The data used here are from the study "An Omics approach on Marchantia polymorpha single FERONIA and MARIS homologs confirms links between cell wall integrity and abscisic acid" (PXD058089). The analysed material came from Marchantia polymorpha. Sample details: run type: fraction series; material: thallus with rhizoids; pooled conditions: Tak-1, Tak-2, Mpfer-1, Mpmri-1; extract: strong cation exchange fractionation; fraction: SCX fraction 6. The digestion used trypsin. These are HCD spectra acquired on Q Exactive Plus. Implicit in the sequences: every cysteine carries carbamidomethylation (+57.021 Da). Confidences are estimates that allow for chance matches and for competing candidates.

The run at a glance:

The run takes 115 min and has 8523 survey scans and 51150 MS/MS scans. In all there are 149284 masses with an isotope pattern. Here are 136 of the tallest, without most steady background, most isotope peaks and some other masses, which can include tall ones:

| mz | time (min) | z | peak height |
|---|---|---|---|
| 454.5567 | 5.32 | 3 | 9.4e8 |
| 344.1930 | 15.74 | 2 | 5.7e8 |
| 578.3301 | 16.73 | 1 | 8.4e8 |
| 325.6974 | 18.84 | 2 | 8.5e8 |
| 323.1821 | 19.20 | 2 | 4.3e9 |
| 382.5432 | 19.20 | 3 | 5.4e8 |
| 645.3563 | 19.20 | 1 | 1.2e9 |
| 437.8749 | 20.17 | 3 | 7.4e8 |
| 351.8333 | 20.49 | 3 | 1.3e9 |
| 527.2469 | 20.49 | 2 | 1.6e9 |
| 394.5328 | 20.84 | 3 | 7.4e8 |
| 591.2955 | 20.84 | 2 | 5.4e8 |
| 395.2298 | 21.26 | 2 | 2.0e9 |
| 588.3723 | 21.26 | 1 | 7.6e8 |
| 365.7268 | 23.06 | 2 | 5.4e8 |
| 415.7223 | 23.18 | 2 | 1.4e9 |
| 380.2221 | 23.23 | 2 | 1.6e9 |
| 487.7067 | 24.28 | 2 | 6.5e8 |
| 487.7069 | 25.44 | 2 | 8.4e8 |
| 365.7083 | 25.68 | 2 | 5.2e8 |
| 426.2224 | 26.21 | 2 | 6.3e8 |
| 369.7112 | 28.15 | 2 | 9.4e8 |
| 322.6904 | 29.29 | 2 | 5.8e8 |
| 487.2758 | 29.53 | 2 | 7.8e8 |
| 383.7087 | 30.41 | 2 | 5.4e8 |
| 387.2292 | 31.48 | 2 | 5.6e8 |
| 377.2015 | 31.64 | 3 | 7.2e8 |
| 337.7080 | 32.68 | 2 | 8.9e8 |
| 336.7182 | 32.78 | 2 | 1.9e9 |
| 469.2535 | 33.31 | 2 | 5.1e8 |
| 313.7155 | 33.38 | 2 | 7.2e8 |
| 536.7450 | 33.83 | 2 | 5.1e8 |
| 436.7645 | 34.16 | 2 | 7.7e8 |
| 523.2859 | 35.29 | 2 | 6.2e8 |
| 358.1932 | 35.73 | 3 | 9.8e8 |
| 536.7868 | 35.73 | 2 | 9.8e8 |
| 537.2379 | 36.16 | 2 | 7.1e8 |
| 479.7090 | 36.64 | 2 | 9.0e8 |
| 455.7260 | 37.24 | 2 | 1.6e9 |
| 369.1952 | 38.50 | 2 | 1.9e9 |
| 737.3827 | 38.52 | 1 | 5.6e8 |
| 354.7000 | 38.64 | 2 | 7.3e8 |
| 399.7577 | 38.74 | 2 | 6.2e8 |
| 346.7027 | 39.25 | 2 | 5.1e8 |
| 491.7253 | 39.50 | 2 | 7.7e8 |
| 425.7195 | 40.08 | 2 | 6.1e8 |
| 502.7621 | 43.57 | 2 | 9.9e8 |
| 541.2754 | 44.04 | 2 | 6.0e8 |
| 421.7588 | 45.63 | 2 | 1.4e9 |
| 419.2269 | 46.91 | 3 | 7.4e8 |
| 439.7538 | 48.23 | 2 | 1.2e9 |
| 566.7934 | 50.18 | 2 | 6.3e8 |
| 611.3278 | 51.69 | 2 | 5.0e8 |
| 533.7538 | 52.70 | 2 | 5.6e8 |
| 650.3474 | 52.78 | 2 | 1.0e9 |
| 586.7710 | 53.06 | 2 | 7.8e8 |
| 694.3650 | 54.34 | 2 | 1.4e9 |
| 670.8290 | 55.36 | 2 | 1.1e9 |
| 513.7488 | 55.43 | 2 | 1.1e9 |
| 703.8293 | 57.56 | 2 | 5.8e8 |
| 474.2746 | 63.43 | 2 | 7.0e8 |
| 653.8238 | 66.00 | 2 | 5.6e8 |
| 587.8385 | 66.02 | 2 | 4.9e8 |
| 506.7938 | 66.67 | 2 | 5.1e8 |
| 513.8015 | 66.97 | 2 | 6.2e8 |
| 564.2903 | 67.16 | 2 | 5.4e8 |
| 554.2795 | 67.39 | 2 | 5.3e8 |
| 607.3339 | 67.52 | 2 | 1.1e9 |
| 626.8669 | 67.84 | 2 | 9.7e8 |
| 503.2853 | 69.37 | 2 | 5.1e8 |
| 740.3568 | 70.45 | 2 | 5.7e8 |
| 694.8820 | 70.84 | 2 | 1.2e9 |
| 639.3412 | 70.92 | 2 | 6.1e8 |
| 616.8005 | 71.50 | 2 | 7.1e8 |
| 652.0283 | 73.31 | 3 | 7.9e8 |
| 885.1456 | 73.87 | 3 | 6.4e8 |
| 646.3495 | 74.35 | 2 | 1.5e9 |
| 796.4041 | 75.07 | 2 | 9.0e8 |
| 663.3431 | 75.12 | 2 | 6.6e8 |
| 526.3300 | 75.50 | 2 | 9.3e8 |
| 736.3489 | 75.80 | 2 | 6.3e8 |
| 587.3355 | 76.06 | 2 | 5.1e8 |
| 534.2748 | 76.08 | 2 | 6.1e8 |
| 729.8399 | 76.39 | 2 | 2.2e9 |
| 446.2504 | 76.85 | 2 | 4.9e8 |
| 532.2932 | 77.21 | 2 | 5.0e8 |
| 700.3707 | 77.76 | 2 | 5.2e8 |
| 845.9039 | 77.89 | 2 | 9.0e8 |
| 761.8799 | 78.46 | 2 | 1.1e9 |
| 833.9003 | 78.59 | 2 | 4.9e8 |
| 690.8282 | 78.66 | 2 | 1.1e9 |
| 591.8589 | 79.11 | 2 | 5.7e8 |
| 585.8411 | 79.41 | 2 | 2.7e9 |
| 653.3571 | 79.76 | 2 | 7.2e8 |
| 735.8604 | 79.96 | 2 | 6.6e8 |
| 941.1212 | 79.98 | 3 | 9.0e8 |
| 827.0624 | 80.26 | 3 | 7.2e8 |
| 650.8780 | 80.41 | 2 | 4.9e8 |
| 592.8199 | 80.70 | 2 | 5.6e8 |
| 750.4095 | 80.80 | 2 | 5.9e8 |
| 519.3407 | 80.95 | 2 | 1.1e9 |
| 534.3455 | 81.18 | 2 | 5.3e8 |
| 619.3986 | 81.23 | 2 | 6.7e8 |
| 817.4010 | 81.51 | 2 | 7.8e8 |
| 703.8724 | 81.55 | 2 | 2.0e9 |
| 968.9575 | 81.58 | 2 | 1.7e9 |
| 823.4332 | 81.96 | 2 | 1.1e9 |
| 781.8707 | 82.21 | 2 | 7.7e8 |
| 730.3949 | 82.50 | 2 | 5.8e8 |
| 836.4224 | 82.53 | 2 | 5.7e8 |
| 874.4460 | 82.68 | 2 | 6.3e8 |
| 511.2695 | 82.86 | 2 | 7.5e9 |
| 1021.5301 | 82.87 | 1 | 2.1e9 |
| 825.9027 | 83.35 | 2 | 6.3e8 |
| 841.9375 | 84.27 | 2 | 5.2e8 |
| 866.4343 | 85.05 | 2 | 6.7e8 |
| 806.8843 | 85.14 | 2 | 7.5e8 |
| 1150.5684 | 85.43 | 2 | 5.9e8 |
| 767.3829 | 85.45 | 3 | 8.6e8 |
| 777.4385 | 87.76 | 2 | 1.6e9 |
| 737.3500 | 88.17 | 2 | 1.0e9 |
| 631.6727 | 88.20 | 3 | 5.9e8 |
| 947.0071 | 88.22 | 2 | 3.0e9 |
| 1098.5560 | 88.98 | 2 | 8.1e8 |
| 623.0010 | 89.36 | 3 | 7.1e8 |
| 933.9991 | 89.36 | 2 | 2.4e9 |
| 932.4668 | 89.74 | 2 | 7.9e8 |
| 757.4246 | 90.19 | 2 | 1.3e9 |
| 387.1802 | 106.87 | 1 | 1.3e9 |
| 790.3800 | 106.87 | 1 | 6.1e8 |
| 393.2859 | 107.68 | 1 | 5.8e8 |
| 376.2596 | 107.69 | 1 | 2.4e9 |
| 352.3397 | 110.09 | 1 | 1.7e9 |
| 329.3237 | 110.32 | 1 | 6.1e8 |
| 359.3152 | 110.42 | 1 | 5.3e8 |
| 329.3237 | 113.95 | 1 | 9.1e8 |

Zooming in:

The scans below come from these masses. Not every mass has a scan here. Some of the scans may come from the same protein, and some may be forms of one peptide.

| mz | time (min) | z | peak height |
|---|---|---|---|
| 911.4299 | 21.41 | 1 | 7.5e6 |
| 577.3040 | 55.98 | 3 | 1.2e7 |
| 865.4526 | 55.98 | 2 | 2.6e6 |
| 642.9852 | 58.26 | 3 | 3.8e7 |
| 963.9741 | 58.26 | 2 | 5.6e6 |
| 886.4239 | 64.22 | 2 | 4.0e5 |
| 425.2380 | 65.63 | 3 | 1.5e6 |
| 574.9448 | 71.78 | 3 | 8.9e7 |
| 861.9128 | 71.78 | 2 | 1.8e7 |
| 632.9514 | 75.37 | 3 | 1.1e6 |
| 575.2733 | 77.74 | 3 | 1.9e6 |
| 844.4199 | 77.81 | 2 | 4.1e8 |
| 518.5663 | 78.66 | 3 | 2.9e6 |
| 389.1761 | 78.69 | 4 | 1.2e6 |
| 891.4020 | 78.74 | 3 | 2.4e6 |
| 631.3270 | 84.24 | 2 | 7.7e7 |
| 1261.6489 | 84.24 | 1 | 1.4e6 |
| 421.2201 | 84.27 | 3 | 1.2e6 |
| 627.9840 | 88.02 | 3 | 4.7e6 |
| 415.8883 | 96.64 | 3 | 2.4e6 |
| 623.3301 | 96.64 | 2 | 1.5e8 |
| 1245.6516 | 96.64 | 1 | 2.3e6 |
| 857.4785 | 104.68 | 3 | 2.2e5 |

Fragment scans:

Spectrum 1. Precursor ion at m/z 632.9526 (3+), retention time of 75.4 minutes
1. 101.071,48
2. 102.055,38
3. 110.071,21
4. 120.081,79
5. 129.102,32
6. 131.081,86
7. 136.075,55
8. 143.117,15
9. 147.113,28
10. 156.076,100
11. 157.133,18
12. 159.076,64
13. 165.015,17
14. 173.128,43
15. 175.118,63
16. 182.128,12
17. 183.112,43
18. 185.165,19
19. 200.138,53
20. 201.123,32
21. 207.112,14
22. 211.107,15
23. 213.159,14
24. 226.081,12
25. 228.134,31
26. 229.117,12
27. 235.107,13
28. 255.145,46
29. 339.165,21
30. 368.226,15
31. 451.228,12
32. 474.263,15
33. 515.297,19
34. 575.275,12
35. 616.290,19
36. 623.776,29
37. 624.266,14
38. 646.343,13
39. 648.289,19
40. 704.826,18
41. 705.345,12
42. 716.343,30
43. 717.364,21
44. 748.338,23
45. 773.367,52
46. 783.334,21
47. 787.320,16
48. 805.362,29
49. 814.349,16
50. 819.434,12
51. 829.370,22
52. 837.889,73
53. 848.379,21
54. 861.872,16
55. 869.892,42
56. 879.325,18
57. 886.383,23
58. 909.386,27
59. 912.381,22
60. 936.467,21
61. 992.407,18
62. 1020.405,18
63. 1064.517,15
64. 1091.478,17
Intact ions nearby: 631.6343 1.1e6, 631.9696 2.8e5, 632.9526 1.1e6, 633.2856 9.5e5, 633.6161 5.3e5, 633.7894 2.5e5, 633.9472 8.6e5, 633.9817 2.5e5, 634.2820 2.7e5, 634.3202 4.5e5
Match: unassigned

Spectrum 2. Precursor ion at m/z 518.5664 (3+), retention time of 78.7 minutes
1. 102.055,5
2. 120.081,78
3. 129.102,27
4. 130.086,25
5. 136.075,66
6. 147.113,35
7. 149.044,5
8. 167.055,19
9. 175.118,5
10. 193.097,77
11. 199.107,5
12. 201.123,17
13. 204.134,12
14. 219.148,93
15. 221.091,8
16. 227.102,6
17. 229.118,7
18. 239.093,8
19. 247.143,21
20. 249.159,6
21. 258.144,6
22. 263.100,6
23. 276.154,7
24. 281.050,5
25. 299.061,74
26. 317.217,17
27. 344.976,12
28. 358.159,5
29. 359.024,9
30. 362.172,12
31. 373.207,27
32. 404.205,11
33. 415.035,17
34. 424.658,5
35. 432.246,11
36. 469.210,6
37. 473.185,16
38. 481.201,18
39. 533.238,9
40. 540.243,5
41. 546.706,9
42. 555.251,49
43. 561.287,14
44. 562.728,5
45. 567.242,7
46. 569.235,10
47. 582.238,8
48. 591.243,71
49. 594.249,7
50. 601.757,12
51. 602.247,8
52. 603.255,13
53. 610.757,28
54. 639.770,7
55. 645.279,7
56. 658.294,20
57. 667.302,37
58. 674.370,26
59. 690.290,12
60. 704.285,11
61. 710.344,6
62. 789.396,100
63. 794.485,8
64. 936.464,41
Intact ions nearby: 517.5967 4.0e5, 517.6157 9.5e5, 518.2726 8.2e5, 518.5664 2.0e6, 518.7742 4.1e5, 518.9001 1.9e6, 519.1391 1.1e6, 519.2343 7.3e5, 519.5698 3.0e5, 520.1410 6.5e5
Match: GYISPYFVTDPEK plus a calcium ion in place of two protons (+37.947 Da), site not determined
How sure: highly likely
Assigned peaks: 102.055 [imm(E)], 120.081 [imm(F)], 129.102 [y1-H2O+], 130.086 [y1-NH3+], 136.075 [imm(Y)], 147.113 [y1+], 193.097 [a2+], 221.091 [b2+], 258.144 [y2-H2O+], 276.154 [y2+], 373.207 [y3+], 567.242 [y9++], 601.757 [y10-H2O++], 602.247 [y10-NH3++], 610.757 [y10++], 658.294 [y11-H2O++], 667.302 [y11++]

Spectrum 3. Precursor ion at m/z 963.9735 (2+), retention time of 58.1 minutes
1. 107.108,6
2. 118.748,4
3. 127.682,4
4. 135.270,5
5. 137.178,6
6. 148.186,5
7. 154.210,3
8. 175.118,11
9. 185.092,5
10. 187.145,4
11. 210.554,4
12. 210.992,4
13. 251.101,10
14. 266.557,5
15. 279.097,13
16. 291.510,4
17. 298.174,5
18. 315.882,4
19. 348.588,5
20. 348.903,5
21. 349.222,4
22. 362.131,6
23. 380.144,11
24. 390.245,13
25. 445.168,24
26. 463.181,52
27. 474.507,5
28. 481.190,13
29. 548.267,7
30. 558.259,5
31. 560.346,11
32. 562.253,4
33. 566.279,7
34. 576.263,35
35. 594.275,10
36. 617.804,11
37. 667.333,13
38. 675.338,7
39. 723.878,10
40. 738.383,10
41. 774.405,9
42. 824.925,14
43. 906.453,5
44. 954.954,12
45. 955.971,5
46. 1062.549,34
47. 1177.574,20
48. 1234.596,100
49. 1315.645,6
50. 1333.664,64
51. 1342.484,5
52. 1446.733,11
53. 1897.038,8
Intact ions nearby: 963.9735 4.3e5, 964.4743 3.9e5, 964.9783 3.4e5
Match: DYTTIVGDGTTQDAVSKR
How sure: almost certain
Assigned peaks: 175.118 [y1+], 251.101 [a2+], 279.097 [b2+], 362.131 [b3-H2O+], 380.144 [b3+], 390.245 [y3+], 463.181 [b4-H2O+], 481.190 [b4+], 560.346 [y5+], 566.279 [a5+], 576.263 [b5-H2O+], 594.275 [b5+], 617.804 [y12++], 667.333 [y13++], 675.338 [b6-H2O+], 723.878 [y14++], 774.405 [y15++], 824.925 [y16++], 906.453 [y17++], 954.954 [parent-H2O++], 1062.549 [y10+], 1177.574 [y11+], 1234.596 [y12+], 1315.645 [y13-H2O+], 1333.664 [y13+], 1446.733 [y14+]

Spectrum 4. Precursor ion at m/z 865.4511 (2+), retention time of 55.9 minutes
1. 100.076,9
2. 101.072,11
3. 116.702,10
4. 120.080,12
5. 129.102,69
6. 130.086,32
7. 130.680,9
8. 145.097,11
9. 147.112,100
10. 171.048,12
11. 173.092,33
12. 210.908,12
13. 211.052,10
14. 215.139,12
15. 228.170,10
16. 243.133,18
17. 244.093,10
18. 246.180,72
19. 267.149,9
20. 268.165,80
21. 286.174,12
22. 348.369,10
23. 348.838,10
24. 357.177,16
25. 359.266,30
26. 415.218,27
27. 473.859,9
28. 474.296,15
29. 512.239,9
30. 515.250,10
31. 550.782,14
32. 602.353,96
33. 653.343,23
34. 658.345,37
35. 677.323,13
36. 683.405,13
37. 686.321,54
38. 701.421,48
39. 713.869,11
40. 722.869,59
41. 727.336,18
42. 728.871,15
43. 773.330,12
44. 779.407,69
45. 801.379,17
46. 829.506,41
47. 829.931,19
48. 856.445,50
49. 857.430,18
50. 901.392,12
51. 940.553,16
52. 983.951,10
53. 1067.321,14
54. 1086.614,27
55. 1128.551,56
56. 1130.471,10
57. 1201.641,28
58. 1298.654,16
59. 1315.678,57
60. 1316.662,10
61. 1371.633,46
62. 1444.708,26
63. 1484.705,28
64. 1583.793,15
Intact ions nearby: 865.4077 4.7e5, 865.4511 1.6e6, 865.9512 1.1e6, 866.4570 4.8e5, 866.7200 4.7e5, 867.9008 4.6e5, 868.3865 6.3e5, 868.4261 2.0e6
Match: ATLENDEQKVGADIVK
How sure: almost certain
Assigned peaks: 101.072 [imm(Q)], 129.102 [y1-H2O+], 130.086 [y1-NH3+], 145.097 [a2+], 147.112 [y1+], 173.092 [b2+], 215.139 [internal TL], 228.170 [y2-H2O+], 243.133 [internal LE], 244.093 [internal EN], 246.180 [y2+], 268.165 [b3-H2O+], 286.174 [b3+], 357.177 [internal LEN], 359.266 [y3+], 415.218 [b4+], 474.296 [y4+], 512.239 [b5-NH3+], 515.250 [b9++], 602.353 [y6+], 658.345 [y12++], 677.323 [b13-H2O++], 683.405 [y7-H2O+], 686.321 [b13++], 701.421 [y7+], 713.869 [y13-H2O++], 722.869 [y13++], 773.330 [b7+], 779.407 [y14++], 829.506 [y8+], 829.931 [y15++], 856.445 [parent-H2O++], 901.392 [b8+], 940.553 [y9-NH3+], 1086.614 [y10+], 1128.551 [b10+], 1201.641 [y11+], 1298.654 [y12-NH3+], 1315.678 [y12+], 1371.633 [b13+], 1444.708 [y13+], 1484.705 [b14+], 1583.793 [b15+]

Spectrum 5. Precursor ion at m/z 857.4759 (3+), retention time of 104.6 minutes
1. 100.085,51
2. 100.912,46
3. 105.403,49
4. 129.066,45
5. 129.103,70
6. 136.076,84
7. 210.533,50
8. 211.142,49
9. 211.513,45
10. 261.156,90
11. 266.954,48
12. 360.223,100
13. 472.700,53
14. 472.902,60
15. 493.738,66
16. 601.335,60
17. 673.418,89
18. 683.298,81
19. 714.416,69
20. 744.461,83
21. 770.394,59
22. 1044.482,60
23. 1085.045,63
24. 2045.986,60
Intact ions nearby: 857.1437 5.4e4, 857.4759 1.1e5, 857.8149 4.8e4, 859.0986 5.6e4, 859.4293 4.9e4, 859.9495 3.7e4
Match: GGYPLLIIAEDIEQEALATLVVNK selected as M+1
How sure: highly likely
Assigned peaks: 129.103 [y1-H2O+], 136.076 [imm(Y)], 261.156 [y2+], 360.223 [y3+], 601.335 [b6+], 673.418 [y6+], 714.416 [b7+], 744.461 [y7+]

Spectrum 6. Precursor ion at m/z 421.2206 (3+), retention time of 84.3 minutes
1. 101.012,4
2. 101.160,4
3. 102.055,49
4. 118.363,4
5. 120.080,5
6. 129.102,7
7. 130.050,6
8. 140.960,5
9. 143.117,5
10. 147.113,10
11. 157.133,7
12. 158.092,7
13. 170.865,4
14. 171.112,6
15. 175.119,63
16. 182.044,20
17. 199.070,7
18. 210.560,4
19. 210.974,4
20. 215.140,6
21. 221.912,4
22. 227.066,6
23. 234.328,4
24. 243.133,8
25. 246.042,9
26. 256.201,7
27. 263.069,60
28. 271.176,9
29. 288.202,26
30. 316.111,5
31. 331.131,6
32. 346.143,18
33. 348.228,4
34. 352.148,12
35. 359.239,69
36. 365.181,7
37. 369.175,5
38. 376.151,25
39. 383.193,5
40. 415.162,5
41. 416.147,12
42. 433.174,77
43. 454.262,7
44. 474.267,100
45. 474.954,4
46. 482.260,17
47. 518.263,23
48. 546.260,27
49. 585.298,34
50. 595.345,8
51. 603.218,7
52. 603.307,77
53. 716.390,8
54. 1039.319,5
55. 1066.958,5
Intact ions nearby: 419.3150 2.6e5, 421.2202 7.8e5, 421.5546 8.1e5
Match: DM[Oxidation]IGILEDAIR
How sure: almost certain
Assigned peaks: 102.055 [imm(E)], 143.117 [internal IG-CO], 158.092 [y1-NH3+], 171.112 [internal IG], 175.119 [y1+], 199.070 [b2-CH4SO+], 215.140 [internal LE-CO], 243.133 [internal LE], 263.069 [b2+], 271.176 [y2-NH3+], 288.202 [y2+], 316.111 [internal EDA], 359.239 [y3+], 369.175 [b4-CH4SO+], 376.151 [b3+], 415.162 [b4-H2O+], 433.174 [b4+], 474.267 [y4+], 482.260 [b5-CH4SO+], 518.263 [a5+], 546.260 [b5+], 585.298 [y5-H2O+], 595.345 [b6-CH4SO+], 603.307 [y5+], 716.390 [y6+]

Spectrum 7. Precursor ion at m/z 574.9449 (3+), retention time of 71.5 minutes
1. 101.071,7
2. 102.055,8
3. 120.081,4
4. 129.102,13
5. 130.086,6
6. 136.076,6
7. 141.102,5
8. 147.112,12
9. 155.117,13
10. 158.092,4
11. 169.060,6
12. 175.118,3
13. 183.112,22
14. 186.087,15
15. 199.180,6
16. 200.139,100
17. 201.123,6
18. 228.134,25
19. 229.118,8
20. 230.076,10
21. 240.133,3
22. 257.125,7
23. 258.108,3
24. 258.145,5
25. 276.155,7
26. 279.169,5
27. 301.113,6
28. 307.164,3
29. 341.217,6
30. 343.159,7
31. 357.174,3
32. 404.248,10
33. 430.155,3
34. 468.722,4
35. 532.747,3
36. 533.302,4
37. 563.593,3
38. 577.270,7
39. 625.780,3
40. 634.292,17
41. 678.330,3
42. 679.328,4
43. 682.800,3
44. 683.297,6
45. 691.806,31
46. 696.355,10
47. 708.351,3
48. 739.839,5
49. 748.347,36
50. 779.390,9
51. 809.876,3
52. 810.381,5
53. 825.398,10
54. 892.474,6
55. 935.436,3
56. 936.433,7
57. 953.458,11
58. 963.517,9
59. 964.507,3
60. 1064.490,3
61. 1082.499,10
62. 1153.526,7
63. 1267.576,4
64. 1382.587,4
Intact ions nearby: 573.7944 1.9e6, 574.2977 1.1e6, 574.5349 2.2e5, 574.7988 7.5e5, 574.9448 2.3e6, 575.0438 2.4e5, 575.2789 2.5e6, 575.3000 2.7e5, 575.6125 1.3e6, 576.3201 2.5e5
Match: NLIDNAEQEYEKEK
How sure: almost certain
Assigned peaks: 101.071 [imm(Q)], 102.055 [imm(E)], 129.102 [y1-H2O+], 130.086 [y1-NH3+], 136.076 [imm(Y)], 147.112 [y1+], 158.092 [internal NA-CO], 186.087 [internal NA], 200.139 [a2+], 201.123 [internal ID-CO], 228.134 [b2+], 229.118 [internal ID], 230.076 [internal DN], 258.108 [internal EQ], 258.145 [y2-H2O+], 276.155 [y2+], 301.113 [internal DNA], 341.217 [b3+], 343.159 [internal IDN], 404.248 [y3+], 430.155 [internal DNAE], 468.722 [y7-NH3++], 532.747 [y8-H2O++], 577.270 [y9++], 625.780 [y10-NH3++], 634.292 [y10++], 679.328 [y5-NH3+], 682.800 [y11-H2O++], 683.297 [y11-NH3++], 691.806 [y11++], 696.355 [y5+], 739.839 [y12-NH3++], 748.347 [y12++], 825.398 [y6+], 935.436 [y7-H2O+], 936.433 [y7-NH3+], 953.458 [y7+], 1064.490 [y8-H2O+], 1082.499 [y8+], 1153.526 [y9+], 1267.576 [y10+]

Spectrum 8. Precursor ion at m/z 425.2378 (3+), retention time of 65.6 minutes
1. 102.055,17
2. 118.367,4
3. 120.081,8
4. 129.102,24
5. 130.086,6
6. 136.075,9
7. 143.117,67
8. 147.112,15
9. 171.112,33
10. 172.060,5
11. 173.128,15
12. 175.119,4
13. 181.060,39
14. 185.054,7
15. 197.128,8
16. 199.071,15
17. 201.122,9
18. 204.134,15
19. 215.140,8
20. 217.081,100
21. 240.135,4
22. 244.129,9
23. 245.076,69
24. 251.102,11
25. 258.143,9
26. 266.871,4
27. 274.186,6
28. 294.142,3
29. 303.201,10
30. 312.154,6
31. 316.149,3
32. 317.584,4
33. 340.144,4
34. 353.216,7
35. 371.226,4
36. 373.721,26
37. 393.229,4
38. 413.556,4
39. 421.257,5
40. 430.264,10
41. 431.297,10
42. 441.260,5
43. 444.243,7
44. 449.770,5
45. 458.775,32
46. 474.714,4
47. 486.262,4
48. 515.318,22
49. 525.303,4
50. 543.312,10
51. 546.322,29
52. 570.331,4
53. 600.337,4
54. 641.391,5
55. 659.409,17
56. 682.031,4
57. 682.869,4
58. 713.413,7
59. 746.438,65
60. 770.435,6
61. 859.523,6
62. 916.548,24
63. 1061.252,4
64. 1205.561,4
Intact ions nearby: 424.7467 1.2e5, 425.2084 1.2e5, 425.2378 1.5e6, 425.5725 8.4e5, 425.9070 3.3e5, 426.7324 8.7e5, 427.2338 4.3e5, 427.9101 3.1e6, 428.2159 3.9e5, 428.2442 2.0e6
Match: DEIGLSLDKVGK
How sure: almost certain
Assigned peaks: 102.055 [imm(E)], 129.102 [y1-H2O+], 130.086 [y1-NH3+], 143.117 [internal IG-CO], 147.112 [y1+], 171.112 [internal IG], 173.128 [internal LS-CO], 201.122 [internal LS], 204.134 [y2+], 217.081 [a2+], 240.135 [internal GLS-H2O], 244.129 [internal DK], 245.076 [b2+], 258.143 [internal GLS], 303.201 [y3+], 316.149 [internal SLD], 340.144 [b3-H2O+], 371.226 [internal IGLS], 373.721 [y7++], 421.257 [y8-H2O++], 430.264 [y8++], 431.297 [y4+], 444.243 [internal SLDK], 449.770 [y9-H2O++], 458.775 [y9++], 515.318 [y10++], 546.322 [y5+], 641.391 [y6-H2O+], 659.409 [y6+], 746.438 [y7+], 859.523 [y8+], 916.548 [y9+]

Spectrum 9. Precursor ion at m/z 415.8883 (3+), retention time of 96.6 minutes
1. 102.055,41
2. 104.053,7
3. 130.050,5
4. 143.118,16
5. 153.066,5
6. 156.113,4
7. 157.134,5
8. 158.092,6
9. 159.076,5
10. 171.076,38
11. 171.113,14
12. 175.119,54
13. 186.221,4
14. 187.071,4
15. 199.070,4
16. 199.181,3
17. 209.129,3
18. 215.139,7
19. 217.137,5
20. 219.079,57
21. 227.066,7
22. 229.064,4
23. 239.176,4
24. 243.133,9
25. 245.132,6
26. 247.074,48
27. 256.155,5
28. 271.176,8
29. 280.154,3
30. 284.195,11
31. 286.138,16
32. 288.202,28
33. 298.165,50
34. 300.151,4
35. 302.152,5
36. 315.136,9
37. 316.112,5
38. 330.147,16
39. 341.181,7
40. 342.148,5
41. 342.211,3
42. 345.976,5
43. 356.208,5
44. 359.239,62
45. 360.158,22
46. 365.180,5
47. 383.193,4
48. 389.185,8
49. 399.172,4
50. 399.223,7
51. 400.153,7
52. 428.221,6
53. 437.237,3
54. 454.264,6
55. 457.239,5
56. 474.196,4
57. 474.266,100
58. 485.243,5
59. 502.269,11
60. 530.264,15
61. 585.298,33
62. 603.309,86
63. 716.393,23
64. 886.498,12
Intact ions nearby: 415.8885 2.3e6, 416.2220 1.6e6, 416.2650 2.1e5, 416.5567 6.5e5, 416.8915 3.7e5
Relative to scan 6, this peptide measures about 16.00 Da lighter. Recurring here: scan 6's y1+, y2+, y3+, y4+, y5+ and y6+. Shifted by that mass: that scan's b2+ to 247.074, b3+ to 360.158, b5+ to 530.264.
Match: DMIGILEDAIR
How sure: almost certain
Assigned peaks: 102.055 [imm(E)], 104.053 [imm(M)], 143.118 [internal IG-CO], 158.092 [y1-NH3+], 159.076 [internal DA-CO], 171.113 [internal IG], 175.119 [y1+], 187.071 [internal DA], 215.139 [internal LE-CO], 217.137 [internal MI-CO], 219.079 [a2+], 229.064 [b2-H2O+], 243.133 [internal LE], 245.132 [internal MI], 247.074 [b2+], 271.176 [y2-NH3+], 284.195 [internal IGI], 288.202 [y2+], 302.152 [internal MIG], 316.112 [internal EDA], 342.148 [b3-H2O+], 342.211 [y3-NH3+], 359.239 [y3+], 360.158 [b3+], 399.172 [b4-H2O+], 457.239 [y4-NH3+], 474.266 [y4+], 502.269 [a5+], 530.264 [b5+], 585.298 [y5-H2O+], 603.309 [y5+], 716.393 [y6+], 886.498 [y8+]

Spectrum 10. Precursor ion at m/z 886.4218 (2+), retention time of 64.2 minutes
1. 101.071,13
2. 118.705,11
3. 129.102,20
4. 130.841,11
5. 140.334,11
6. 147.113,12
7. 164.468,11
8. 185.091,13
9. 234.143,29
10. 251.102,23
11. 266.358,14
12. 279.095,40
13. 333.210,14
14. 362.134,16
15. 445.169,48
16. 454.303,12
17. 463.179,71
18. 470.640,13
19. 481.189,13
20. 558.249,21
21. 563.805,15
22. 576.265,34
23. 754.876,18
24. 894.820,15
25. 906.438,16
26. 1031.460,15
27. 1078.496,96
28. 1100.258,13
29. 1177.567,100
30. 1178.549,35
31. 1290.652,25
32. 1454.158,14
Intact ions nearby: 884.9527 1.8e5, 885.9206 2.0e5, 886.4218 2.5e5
Match: DYTTIVGDGTTQDAVSK selected as M+1
How sure: almost certain
Assigned peaks: 101.071 [imm(Q)], 129.102 [y1-H2O+], 147.113 [y1+], 234.143 [y2+], 251.102 [a2+], 279.095 [b2+], 333.210 [y3+], 362.134 [b3-H2O+], 463.179 [b4-H2O+], 481.189 [b4+], 576.265 [b5-H2O+], 906.438 [y9+], 1078.496 [y11+], 1177.567 [y12+], 1290.652 [y13+]

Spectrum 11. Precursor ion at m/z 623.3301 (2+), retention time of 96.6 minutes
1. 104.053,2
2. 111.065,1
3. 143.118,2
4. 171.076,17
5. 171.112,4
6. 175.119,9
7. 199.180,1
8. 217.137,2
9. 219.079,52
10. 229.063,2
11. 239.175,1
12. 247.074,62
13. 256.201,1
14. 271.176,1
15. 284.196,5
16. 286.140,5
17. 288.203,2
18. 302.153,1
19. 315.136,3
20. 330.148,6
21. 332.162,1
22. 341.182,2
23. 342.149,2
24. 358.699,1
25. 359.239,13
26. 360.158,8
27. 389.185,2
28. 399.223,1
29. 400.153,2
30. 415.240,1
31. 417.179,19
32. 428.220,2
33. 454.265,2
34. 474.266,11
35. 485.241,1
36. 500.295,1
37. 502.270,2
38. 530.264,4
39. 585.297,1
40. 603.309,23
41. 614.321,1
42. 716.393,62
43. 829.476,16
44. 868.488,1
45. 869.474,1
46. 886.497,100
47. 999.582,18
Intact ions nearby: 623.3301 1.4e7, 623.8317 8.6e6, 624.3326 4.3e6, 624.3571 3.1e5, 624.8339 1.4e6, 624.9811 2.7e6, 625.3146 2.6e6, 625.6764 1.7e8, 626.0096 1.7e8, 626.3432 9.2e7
The same neutral mass as scan 9, at another charge and at about the same time. Shared peaks include that scan's b5+, y1+, y2+, y3+, y4+, y5+, y6+ and y8+.
Match: DMIGILEDAIR
How sure: almost certain
Assigned peaks: 104.053 [imm(M)], 143.118 [internal IG-CO], 171.112 [internal IG], 175.119 [y1+], 219.079 [a2+], 229.063 [b2-H2O+], 247.074 [b2+], 271.176 [y2-NH3+], 284.196 [internal IGI], 288.203 [y2+], 302.153 [internal MIG], 332.162 [a3+], 342.149 [b3-H2O+], 358.699 [y6++], 359.239 [y3+], 360.158 [b3+], 389.185 [a4+], 415.240 [y7++], 417.179 [b4+], 474.266 [y4+], 500.295 [y9++], 502.270 [a5+], 530.264 [b5+], 585.297 [y5-H2O+], 603.309 [y5+], 614.321 [parent-H2O++], 716.393 [y6+], 829.476 [y7+], 868.488 [y8-H2O+], 869.474 [y8-NH3+], 886.497 [y8+], 999.582 [y9+]

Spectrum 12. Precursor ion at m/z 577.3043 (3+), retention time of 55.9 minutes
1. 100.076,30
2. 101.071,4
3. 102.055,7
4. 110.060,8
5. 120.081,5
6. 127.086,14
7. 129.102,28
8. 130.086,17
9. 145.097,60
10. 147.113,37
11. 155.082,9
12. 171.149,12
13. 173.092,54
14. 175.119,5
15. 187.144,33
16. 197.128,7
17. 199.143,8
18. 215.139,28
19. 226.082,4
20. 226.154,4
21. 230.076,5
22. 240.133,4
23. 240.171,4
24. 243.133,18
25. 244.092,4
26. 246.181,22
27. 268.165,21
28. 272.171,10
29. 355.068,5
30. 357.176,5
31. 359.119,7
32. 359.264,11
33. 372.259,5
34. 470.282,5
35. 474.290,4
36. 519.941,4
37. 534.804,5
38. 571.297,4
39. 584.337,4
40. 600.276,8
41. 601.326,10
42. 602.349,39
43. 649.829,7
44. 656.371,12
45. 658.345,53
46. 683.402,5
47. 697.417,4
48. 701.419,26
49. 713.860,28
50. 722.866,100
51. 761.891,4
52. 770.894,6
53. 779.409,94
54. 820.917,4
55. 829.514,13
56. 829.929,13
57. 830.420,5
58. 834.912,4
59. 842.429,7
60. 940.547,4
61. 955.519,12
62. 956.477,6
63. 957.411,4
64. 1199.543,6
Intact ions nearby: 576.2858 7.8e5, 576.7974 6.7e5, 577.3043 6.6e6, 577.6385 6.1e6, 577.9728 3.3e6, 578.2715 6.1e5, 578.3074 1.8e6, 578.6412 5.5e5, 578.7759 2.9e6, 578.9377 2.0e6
The same neutral mass as scan 4, in a different charge state and at about the same time. Shared peaks include scan 4's y4+, y6+, y7+, y8+, y12++, y13++, y14++ and y15++.
Match: ATLENDEQKVGADIVK
How sure: almost certain
Assigned peaks: 101.071 [imm(Q)], 102.055 [imm(E)], 129.102 [y1-H2O+], 130.086 [y1-NH3+], 145.097 [a2+], 147.113 [y1+], 155.082 [b2-H2O+], 173.092 [b2+], 187.144 [internal TL-CO], 197.128 [internal TL-H2O], 215.139 [internal TL], 226.082 [internal EN-H2O], 230.076 [internal ND], 243.133 [internal LE], 244.092 [internal EN], 246.181 [y2+], 268.165 [b3-H2O+], 357.176 [internal LEN], 359.119 [internal END], 359.264 [y3+], 470.282 [y9-H2O++], 474.290 [y4+], 519.941 [y14+++], 534.804 [y10-H2O++], 571.297 [parent-H2O+++], 584.337 [y6-H2O+], 601.326 [y11++], 602.349 [y6+], 649.829 [y12-NH3++], 658.345 [y12++], 683.402 [y7-H2O+], 701.419 [y7+], 713.860 [y13-H2O++], 722.866 [y13++], 770.894 [y14-NH3++], 779.409 [y14++], 829.514 [y8+], 829.929 [y15++], 940.547 [y9-NH3+]

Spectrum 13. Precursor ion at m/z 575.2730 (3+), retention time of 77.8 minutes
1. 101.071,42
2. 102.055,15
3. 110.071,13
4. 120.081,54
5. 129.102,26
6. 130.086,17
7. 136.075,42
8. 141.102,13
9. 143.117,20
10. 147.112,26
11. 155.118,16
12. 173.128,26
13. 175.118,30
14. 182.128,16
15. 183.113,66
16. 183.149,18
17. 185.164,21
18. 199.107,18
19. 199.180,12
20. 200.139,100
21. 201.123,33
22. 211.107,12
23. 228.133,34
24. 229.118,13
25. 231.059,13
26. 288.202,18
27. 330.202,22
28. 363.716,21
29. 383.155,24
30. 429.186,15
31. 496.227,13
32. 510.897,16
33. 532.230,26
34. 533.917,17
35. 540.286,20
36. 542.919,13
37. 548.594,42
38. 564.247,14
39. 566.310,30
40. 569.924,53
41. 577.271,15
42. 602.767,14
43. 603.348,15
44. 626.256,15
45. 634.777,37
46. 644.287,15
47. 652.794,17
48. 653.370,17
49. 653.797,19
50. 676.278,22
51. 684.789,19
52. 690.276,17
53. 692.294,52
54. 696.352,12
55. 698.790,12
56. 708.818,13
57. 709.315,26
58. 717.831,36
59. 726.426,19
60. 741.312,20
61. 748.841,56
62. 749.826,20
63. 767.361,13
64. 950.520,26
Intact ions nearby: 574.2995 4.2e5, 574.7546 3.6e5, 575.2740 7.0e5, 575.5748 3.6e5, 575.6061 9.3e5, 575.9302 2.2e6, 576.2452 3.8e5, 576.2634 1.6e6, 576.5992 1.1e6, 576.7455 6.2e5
Against scan 7, this peptide measures about 0.98 Da heavier. The peaks in common include scan 7's b2+, y1+, y5+ and y9++. Shifted by that mass, divided by the ion's charge: scan 7's y10++ to 634.777, y11++ to 692.294, y12++ to 748.841.
Match: NLIDN[Deamidated]AEQEYEKEK
How sure: highly likely
Assigned peaks: 101.071 [imm(Q)], 102.055 [imm(E)], 129.102 [y1-H2O+], 130.086 [y1-NH3+], 136.075 [imm(Y)], 147.112 [y1+], 200.139 [a2+], 211.107 [b2-NH3+], 228.133 [b2+], 577.271 [y9++], 634.777 [y10++], 692.294 [y11++], 696.352 [y5+], 748.841 [y12++]

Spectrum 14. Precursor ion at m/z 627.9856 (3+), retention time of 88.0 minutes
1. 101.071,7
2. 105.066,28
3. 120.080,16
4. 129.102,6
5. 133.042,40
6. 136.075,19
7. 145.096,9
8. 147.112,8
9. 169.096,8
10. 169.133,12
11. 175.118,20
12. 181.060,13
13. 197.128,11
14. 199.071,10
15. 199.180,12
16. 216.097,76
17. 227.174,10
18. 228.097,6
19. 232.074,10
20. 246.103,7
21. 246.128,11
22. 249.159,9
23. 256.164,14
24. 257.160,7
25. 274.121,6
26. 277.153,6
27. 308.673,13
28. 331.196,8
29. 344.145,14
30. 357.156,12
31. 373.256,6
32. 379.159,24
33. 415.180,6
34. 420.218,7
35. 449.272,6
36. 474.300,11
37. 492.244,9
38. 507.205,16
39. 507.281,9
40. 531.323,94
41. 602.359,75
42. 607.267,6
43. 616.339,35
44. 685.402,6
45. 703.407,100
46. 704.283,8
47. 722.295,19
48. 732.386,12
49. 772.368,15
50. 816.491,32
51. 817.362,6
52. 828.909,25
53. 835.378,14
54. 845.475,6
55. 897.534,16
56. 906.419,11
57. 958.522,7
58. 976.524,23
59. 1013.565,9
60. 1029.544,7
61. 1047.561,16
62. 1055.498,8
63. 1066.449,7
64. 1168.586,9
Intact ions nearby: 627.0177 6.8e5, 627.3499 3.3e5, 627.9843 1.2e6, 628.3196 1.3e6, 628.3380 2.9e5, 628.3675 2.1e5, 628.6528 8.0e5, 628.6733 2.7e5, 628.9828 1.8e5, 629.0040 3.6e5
Match: SQYLDDIACLTAGTVVR
How sure: almost certain
Assigned peaks: 101.071 [imm(Q)], 133.042 [imm(C(cam))], 136.075 [imm(Y)], 175.118 [y1+], 199.071 [b2-NH3+], 216.097 [b2+], 232.074 [internal AC], 249.159 [internal YL-CO], 257.160 [y2-NH3+], 274.121 [internal CL], 277.153 [internal YL], 344.145 [internal LDD], 373.256 [y3+], 379.159 [b3+], 415.180 [internal DDIA], 474.300 [y4+], 492.244 [b4+], 507.205 [internal YLDD], 531.323 [y5+], 602.359 [y6+], 607.267 [b5+], 685.402 [y7-H2O+], 703.407 [y7+], 704.283 [b6-H2O+], 722.295 [b6+], 816.491 [y8+], 817.362 [b7-H2O+], 835.378 [b7+], 906.419 [b8+], 976.524 [y9+], 1029.544 [y10-H2O+], 1047.561 [y10+], 1066.449 [b9+]

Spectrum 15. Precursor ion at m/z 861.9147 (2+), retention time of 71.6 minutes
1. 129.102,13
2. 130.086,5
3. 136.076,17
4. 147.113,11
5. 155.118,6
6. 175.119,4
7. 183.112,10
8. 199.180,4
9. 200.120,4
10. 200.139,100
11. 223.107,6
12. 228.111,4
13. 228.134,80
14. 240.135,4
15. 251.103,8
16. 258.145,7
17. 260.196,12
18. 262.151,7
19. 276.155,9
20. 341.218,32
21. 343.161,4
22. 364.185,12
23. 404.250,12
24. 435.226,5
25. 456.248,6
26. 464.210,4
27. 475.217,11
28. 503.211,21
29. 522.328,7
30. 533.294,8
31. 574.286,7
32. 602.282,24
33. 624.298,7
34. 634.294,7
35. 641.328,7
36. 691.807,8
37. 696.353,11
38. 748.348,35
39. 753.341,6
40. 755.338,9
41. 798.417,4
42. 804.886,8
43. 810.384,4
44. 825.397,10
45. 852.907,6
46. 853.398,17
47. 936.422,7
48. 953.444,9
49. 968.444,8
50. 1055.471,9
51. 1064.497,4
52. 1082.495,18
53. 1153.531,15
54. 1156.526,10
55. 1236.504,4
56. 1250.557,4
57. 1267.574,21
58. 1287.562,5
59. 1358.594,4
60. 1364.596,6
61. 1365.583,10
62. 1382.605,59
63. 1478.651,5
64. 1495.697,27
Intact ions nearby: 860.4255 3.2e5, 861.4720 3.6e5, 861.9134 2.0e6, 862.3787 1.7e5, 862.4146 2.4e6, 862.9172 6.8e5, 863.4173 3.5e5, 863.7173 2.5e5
The same neutral mass as scan 7, at another charge and at about the same time. Recurring here: that scan's y6+, y7+, y8+, y9+, y10+, y10++, y11++ and y12++.
Match: NLIDNAEQEYEKEK
How sure: almost certain
Assigned peaks: 129.102 [y1-H2O+], 130.086 [y1-NH3+], 136.076 [imm(Y)], 147.113 [y1+], 200.139 [a2+], 228.134 [b2+], 258.145 [y2-H2O+], 276.155 [y2+], 341.218 [b3+], 343.161 [internal IDN], 404.250 [y3+], 456.248 [b4+], 533.294 [y4+], 624.298 [b6-NH3+], 634.294 [y10++], 641.328 [b6+], 691.807 [y11++], 696.353 [y5+], 748.348 [y12++], 753.341 [b7-NH3+], 804.886 [y13++], 825.397 [y6+], 852.907 [parent-H2O++], 853.398 [parent-NH3++], 936.422 [y7-NH3+], 953.444 [y7+], 1064.497 [y8-H2O+], 1082.495 [y8+], 1153.531 [y9+], 1250.557 [y10-NH3+], 1267.574 [y10+], 1364.596 [y11-H2O+], 1365.583 [y11-NH3+], 1382.605 [y11+], 1478.651 [y12-NH3+], 1495.697 [y12+]

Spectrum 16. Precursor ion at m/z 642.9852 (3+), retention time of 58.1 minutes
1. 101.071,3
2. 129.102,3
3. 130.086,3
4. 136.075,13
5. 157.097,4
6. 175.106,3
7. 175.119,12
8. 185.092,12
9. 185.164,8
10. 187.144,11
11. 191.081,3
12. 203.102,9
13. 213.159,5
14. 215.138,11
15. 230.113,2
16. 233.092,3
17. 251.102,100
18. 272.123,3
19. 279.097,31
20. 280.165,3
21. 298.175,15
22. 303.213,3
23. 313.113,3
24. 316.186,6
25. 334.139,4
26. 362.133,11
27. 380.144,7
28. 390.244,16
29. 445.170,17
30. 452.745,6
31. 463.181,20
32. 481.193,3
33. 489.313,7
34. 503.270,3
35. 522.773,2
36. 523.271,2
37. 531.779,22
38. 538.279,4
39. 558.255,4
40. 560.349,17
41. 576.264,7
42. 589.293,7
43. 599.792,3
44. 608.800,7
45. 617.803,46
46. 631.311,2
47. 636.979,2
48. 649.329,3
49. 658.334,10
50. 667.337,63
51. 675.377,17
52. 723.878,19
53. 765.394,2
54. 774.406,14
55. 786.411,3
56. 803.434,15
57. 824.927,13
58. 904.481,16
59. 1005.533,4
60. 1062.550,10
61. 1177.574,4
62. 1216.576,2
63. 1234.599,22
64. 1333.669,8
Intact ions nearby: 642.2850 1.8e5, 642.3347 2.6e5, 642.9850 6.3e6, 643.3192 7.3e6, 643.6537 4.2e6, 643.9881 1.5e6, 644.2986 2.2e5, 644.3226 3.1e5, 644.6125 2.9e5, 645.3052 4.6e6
The same neutral mass as scan 3, at another charge and at about the same time. The peaks in common include scan 3's y11+, y12+, y12++, y13+, y13++, y14++, y15++ and y16++.
Match: DYTTIVGDGTTQDAVSKR
How sure: almost certain
Assigned peaks: 101.071 [imm(Q)], 129.102 [internal VG-CO], 136.075 [imm(Y)], 157.097 [internal VG], 175.106 [internal TT-CO], 175.119 [y1+], 185.092 [internal TT-H2O], 185.164 [internal IV-CO], 187.144 [internal TI-CO], 203.102 [internal TT], 213.159 [internal IV], 215.138 [internal TI], 230.113 [internal TQ], 251.102 [a2+], 272.123 [internal VGD], 279.097 [b2+], 298.175 [internal TTI-H2O], 303.213 [y2+], 316.186 [internal TTI], 362.133 [b3-H2O+], 380.144 [b3+], 390.244 [y3+], 452.745 [y8++], 463.181 [b4-H2O+], 481.193 [b4+], 489.313 [y4+], 503.270 [y9++], 522.773 [y10-H2O++], 523.271 [y10-NH3++], 531.779 [y10++], 560.349 [y5+], 576.264 [b5-H2O+], 589.293 [y11++], 608.800 [y12-H2O++], 617.803 [y12++], 636.979 [parent-H2O+++], 658.334 [y13-H2O++], 667.337 [y13++], 675.377 [y6+], 723.878 [y14++], 765.394 [y15-H2O++], 774.406 [y15++], 786.411 [y7-NH3+], 803.434 [y7+], 824.927 [y16++], 904.481 [y8+], 1005.533 [y9+], 1062.550 [y10+], 1177.574 [y11+], 1234.599 [y12+], 1333.669 [y13+]

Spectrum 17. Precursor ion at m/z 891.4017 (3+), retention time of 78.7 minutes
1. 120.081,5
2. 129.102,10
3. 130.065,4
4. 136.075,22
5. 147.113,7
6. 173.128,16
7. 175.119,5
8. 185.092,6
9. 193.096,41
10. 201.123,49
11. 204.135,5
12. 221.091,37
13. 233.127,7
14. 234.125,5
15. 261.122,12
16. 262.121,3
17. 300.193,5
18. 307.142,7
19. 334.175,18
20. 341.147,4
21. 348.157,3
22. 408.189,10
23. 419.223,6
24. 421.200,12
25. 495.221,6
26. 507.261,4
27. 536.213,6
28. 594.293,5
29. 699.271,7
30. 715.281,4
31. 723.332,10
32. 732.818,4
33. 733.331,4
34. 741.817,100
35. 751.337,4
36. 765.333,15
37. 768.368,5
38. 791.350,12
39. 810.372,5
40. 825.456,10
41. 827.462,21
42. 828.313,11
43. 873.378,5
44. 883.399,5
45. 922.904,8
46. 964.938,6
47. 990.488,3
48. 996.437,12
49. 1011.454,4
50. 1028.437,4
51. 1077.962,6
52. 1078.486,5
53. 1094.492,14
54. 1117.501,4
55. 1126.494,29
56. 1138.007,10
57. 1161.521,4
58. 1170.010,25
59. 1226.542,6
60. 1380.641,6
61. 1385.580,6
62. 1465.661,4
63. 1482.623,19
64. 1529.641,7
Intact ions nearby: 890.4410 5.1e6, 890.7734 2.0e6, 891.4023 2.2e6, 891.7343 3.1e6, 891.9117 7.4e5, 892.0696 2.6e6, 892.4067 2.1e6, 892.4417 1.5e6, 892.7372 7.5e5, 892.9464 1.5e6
Compared with scan 2, the neutral mass is about 1118.51 Da heavier. Recurring here: that scan's b2+ and y1+. Shifted by that mass, divided by the ion's charge: that scan's y10++ to 1170.010 (y19++ here), y11++ to 1226.542 (y20++ here).
Match: GYISPYFVTDPEKM[Oxidation]TVEYDNCK
How sure: almost certain
Assigned peaks: 120.081 [imm(F)], 129.102 [y1-H2O+], 136.075 [imm(Y)], 147.113 [y1+], 185.092 [internal SP], 193.096 [a2+], 221.091 [b2+], 233.127 [internal PY-CO], 261.122 [internal PY], 307.142 [y2+], 334.175 [b3+], 348.157 [internal SPY], 408.189 [internal PYF], 495.221 [internal SPYF], 507.261 [internal PYFV], 536.213 [y4+], 699.271 [y5+], 723.332 [internal PYFVTD], 733.331 [y12-CH4SO++], 765.333 [y12++], 810.372 [b7-H2O+], 828.313 [y6+], 873.378 [y14++], 922.904 [y15++], 996.437 [y16++], 1028.437 [y8+], 1077.962 [y17++], 1117.501 [b19-H2O++], 1126.494 [b19++], 1138.007 [y19-CH4SO++], 1170.010 [y19++], 1226.542 [y20++], 1465.661 [y12-CH4SO+], 1529.641 [y12+]
Likely co-fragmented peptide: SIVPGGEMQDWYSQGK, charge 2, m/z 891.41; its peaks: 201.123 [b2+], 204.135 [y2+], 300.193 [b3+], 419.223 [y4+], 768.368 [y6+], 1011.454 [y8+], 1385.580 [y12+], 1482.623 [y13+]

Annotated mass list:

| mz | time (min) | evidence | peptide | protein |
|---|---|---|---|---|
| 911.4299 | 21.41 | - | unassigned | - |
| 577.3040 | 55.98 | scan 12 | ATLENDEQKVGADIVK | RuBisCO large subunit-binding protein subunit beta, chloroplastic (A0A176VZV5) |
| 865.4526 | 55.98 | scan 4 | ATLENDEQKVGADIVK | RuBisCO large subunit-binding protein subunit beta, chloroplastic (A0A176VZV5) |
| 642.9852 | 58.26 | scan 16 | DYTTIVGDGTTQDAVSKR | RuBisCO large subunit-binding protein subunit beta, chloroplastic (A0A176VZV5) |
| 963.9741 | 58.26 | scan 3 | DYTTIVGDGTTQDAVSKR | RuBisCO large subunit-binding protein subunit beta, chloroplastic (A0A176VZV5) |
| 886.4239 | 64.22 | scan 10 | DYTTIVGDGTTQDAVSK selected as M+1 | RuBisCO large subunit-binding protein subunit beta, chloroplastic (A0A176VZV5) |
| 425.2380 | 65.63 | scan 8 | DEIGLSLDKVGK | RuBisCO large subunit-binding protein subunit beta, chloroplastic (A0A176VZV5) |
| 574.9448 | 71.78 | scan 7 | NLIDNAEQEYEKEK | RuBisCO large subunit-binding protein subunit beta, chloroplastic (A0A176VZV5) |
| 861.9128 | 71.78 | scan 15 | NLIDNAEQEYEKEK | RuBisCO large subunit-binding protein subunit beta, chloroplastic (A0A176VZV5) |
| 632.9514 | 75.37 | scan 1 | unassigned | - |
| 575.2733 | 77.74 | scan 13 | NLIDN[Deamidated]AEQEYEKEK | RuBisCO large subunit-binding protein subunit beta, chloroplastic (A0A176VZV5) |
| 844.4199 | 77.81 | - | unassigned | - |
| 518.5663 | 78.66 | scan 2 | GYISPYFVTDPEK with a calcium ion in place of two protons (+37.947 Da); the site is not settled | RuBisCO large subunit-binding protein subunit beta, chloroplastic (A0A176VZV5) |
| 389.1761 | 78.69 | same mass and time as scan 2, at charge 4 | GYISPYFVTDPEK with a calcium ion in place of two protons (+37.947 Da) (unlocalised) | RuBisCO large subunit-binding protein subunit beta, chloroplastic (A0A176VZV5) |
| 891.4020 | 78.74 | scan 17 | GYISPYFVTDPEKM[Oxidation]TVEYDNCK | RuBisCO large subunit-binding protein subunit beta, chloroplastic (A0A176VZV5) |
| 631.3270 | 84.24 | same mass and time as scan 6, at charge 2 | DM[Oxidation]IGILEDAIR | RuBisCO large subunit-binding protein subunit beta, chloroplastic (A0A176VZV5) |
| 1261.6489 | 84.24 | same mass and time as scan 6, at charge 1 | DM[Oxidation]IGILEDAIR | RuBisCO large subunit-binding protein subunit beta, chloroplastic (A0A176VZV5) |
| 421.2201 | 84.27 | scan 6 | DM[Oxidation]IGILEDAIR | RuBisCO large subunit-binding protein subunit beta, chloroplastic (A0A176VZV5) |
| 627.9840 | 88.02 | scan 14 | SQYLDDIACLTAGTVVR | RuBisCO large subunit-binding protein subunit beta, chloroplastic (A0A176VZV5) |
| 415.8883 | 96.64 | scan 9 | DMIGILEDAIR | RuBisCO large subunit-binding protein subunit beta, chloroplastic (A0A176VZV5) |
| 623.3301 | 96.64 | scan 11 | DMIGILEDAIR | RuBisCO large subunit-binding protein subunit beta, chloroplastic (A0A176VZV5) |
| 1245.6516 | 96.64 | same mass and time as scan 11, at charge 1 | DMIGILEDAIR | RuBisCO large subunit-binding protein subunit beta, chloroplastic (A0A176VZV5) |
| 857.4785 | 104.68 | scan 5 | GGYPLLIIAEDIEQEALATLVVNK selected as M+1 | RuBisCO large subunit-binding protein subunit beta, chloroplastic (A0A176VZV5) |

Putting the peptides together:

- Scans 2, 3, 4, 5, 6, 7, 8, 9, 10, 11, 12, 13, 14, 15, 16 and 17: 10 peptides of RuBisCO large subunit-binding protein subunit beta, chloroplastic (AXG93_3040s1370, A0A176VZV5). These scans cover residues 265-286, 299-333, 353-381, 395-412, 418-431 and 498-513 of its 613 residues.